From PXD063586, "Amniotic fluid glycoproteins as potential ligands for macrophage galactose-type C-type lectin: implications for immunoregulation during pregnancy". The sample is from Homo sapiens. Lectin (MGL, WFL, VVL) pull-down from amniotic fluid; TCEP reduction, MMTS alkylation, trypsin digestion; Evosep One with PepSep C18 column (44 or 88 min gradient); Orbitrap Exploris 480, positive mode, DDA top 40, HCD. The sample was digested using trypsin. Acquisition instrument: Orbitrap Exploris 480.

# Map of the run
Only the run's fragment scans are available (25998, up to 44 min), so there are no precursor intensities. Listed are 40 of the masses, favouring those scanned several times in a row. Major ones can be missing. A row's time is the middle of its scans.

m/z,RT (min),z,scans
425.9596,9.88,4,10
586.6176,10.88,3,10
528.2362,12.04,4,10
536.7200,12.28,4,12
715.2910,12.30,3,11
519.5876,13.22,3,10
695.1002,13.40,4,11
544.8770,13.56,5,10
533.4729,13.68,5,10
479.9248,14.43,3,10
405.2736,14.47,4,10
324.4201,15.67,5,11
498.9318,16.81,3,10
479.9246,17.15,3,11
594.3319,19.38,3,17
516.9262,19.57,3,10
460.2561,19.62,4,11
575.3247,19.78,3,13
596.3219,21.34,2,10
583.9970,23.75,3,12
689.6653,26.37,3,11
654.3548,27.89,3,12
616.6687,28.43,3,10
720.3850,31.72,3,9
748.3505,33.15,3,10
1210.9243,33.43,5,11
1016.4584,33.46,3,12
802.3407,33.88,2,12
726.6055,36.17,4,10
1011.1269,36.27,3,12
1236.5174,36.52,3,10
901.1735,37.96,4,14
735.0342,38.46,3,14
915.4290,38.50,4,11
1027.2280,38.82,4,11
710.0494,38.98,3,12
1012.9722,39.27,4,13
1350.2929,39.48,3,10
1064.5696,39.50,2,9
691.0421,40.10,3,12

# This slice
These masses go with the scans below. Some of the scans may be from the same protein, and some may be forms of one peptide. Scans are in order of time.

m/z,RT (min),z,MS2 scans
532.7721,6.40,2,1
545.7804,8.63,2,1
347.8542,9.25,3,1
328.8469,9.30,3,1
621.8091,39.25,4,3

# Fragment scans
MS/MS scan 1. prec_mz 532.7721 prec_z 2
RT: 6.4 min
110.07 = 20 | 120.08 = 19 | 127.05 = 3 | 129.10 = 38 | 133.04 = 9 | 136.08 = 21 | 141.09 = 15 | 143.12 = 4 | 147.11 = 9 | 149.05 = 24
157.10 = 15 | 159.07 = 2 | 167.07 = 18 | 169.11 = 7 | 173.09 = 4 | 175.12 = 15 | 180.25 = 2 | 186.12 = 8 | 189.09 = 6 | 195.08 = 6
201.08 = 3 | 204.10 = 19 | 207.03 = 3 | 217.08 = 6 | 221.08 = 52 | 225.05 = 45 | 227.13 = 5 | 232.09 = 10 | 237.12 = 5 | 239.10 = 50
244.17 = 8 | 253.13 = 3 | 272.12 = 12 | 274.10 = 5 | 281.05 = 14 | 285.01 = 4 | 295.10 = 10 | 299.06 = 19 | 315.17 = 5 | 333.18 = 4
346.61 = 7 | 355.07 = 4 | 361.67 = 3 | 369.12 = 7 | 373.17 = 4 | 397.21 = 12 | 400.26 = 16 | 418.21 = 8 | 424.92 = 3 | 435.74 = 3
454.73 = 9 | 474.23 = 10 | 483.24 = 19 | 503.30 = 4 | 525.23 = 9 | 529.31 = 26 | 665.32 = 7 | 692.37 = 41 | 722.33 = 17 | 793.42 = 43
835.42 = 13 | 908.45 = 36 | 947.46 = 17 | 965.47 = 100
Fragment assignments:
147.11  y1 +K
244.17  y2 +P
400.26  y3 +R
529.31  y4 +E
692.37  y5 +Y
793.42  y6 +T
397.21  y6^2
908.45  y7 +D
454.73  y7^2
965.47  y8 +G
483.24  y8^2
157.10  b2 +VG
272.12  b3 +D
373.17  b4 +T
947.46  y8-H2O
474.23  y8-H2O^2
129.10  a2
189.09  int DT-CO
217.08  int DT
274.10  int GDT
136.08  immonium Y
Candidate sequences: {"VGDTYERPK": "almost certain"}
Source protein: Fibronectin (FN1, P02751)

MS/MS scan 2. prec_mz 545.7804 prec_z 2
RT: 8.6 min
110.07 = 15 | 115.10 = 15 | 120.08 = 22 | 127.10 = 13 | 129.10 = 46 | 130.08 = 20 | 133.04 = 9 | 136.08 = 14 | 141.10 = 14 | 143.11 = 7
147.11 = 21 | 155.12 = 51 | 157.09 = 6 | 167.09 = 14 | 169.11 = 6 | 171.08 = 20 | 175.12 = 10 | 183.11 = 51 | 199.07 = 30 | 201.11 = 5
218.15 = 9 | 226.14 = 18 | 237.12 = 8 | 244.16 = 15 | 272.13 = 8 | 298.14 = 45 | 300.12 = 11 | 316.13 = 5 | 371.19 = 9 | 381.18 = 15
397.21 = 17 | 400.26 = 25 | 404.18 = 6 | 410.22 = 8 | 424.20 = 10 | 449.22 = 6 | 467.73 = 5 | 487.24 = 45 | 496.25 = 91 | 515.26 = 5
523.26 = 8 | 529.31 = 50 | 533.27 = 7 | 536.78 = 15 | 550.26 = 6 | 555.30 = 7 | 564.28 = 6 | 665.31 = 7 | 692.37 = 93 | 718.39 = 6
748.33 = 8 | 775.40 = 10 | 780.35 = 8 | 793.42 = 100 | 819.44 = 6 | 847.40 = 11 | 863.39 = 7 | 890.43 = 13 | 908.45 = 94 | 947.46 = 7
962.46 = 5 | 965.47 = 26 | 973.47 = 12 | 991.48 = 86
Fragment assignments: nothing assigned
Candidate sequences: unidentified

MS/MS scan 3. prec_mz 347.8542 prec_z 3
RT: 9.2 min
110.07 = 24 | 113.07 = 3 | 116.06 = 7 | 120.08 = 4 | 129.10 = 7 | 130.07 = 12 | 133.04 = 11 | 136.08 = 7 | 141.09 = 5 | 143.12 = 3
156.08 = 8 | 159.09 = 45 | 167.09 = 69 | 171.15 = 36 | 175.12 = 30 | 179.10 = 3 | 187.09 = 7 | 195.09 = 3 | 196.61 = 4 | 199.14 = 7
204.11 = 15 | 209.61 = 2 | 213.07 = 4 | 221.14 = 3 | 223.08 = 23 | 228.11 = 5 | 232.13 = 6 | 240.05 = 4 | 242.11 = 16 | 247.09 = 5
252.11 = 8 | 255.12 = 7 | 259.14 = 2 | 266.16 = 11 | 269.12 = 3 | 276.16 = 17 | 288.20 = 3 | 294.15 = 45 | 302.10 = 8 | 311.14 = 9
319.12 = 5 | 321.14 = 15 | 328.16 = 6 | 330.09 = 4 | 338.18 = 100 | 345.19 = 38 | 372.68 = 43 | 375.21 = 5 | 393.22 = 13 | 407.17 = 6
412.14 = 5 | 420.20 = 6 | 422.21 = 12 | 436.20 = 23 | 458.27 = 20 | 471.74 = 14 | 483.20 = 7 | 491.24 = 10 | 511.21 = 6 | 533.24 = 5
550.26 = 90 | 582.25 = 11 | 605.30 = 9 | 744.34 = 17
Fragment assignments:
175.12  y1 +R
338.18  y2 +Y
550.26  y4 +PD
744.34  y5 +H[Carbamidomethyl]
372.68  y5^2
422.21  y6^2 +V
471.74  y7^2 +V
199.14  b2 +VV
533.24  y4-NH3
171.15  a2
266.16  int VH[Carbamidomethyl]-CO
294.15  int VH[Carbamidomethyl]
393.22  int VVH[Carbamidomethyl]
407.17  int H[Carbamidomethyl]PD
110.07  immonium H
136.08  immonium Y
Candidate sequences: {"VVVH[Carbamidomethyl]PDYR": "more likely than not"}
Source protein: Complement C1r subcomponent-like protein (C1RL, Q9NZP8), if the peptide is right

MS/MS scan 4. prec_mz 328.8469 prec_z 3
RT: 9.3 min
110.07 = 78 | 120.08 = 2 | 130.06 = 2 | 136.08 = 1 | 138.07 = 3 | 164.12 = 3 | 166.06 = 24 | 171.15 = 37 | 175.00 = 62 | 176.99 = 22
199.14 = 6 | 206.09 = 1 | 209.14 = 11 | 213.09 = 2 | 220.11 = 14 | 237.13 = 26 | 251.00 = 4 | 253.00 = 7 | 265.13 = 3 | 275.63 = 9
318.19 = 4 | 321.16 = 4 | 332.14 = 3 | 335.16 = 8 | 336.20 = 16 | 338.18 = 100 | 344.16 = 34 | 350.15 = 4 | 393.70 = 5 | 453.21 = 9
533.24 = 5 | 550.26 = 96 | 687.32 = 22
Fragment assignments:
338.18  y2 +YR
453.21  y3 +D
550.26  y4 +P
275.63  y4^2
687.32  y5 +H
344.16  y5^2
393.70  y6^2 +V
199.14  b2 +VV
321.16  y2-NH3
533.24  y4-NH3
335.16  y5-H2O^2
171.15  a2
209.14  int VH-CO
213.09  int PD
237.13  int VH
336.20  int VVH
350.15  int HPD
110.07  immonium H
136.08  immonium Y
Candidate sequences: {"VVVHPDYR": "almost certain"}
Source protein: Complement C1r subcomponent-like protein (C1RL, Q9NZP8)

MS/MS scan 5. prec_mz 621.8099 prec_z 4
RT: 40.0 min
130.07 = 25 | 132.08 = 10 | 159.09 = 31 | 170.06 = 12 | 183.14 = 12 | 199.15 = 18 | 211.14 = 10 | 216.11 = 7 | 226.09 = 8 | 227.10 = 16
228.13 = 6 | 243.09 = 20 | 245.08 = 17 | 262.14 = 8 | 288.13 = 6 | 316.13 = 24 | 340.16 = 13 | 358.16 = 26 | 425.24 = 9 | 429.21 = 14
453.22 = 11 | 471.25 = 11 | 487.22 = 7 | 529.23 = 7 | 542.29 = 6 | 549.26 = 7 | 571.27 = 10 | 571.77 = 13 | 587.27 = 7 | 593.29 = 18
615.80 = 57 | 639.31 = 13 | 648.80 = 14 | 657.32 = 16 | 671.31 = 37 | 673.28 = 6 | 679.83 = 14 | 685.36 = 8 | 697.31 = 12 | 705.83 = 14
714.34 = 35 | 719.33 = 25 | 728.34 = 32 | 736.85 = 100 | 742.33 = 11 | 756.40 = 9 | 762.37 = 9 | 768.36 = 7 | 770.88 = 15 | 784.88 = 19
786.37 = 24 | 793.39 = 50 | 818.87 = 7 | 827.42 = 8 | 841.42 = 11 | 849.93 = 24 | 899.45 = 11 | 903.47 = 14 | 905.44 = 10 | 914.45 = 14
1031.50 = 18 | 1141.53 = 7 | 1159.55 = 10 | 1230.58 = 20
Fragment assignments: nothing assigned
Candidate sequences: unknown

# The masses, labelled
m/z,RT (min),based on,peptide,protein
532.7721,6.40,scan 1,VGDTYERPK,FN1
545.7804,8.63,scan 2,not assigned,-
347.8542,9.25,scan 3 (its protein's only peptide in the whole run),VVVH[Carbamidomethyl]PDYR (uncertain),"C1RL, if the peptide is right (rests on one peptide)"
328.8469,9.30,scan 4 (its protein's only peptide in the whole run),VVVHPDYR,C1RL (rests on one peptide)
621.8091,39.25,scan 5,not assigned,-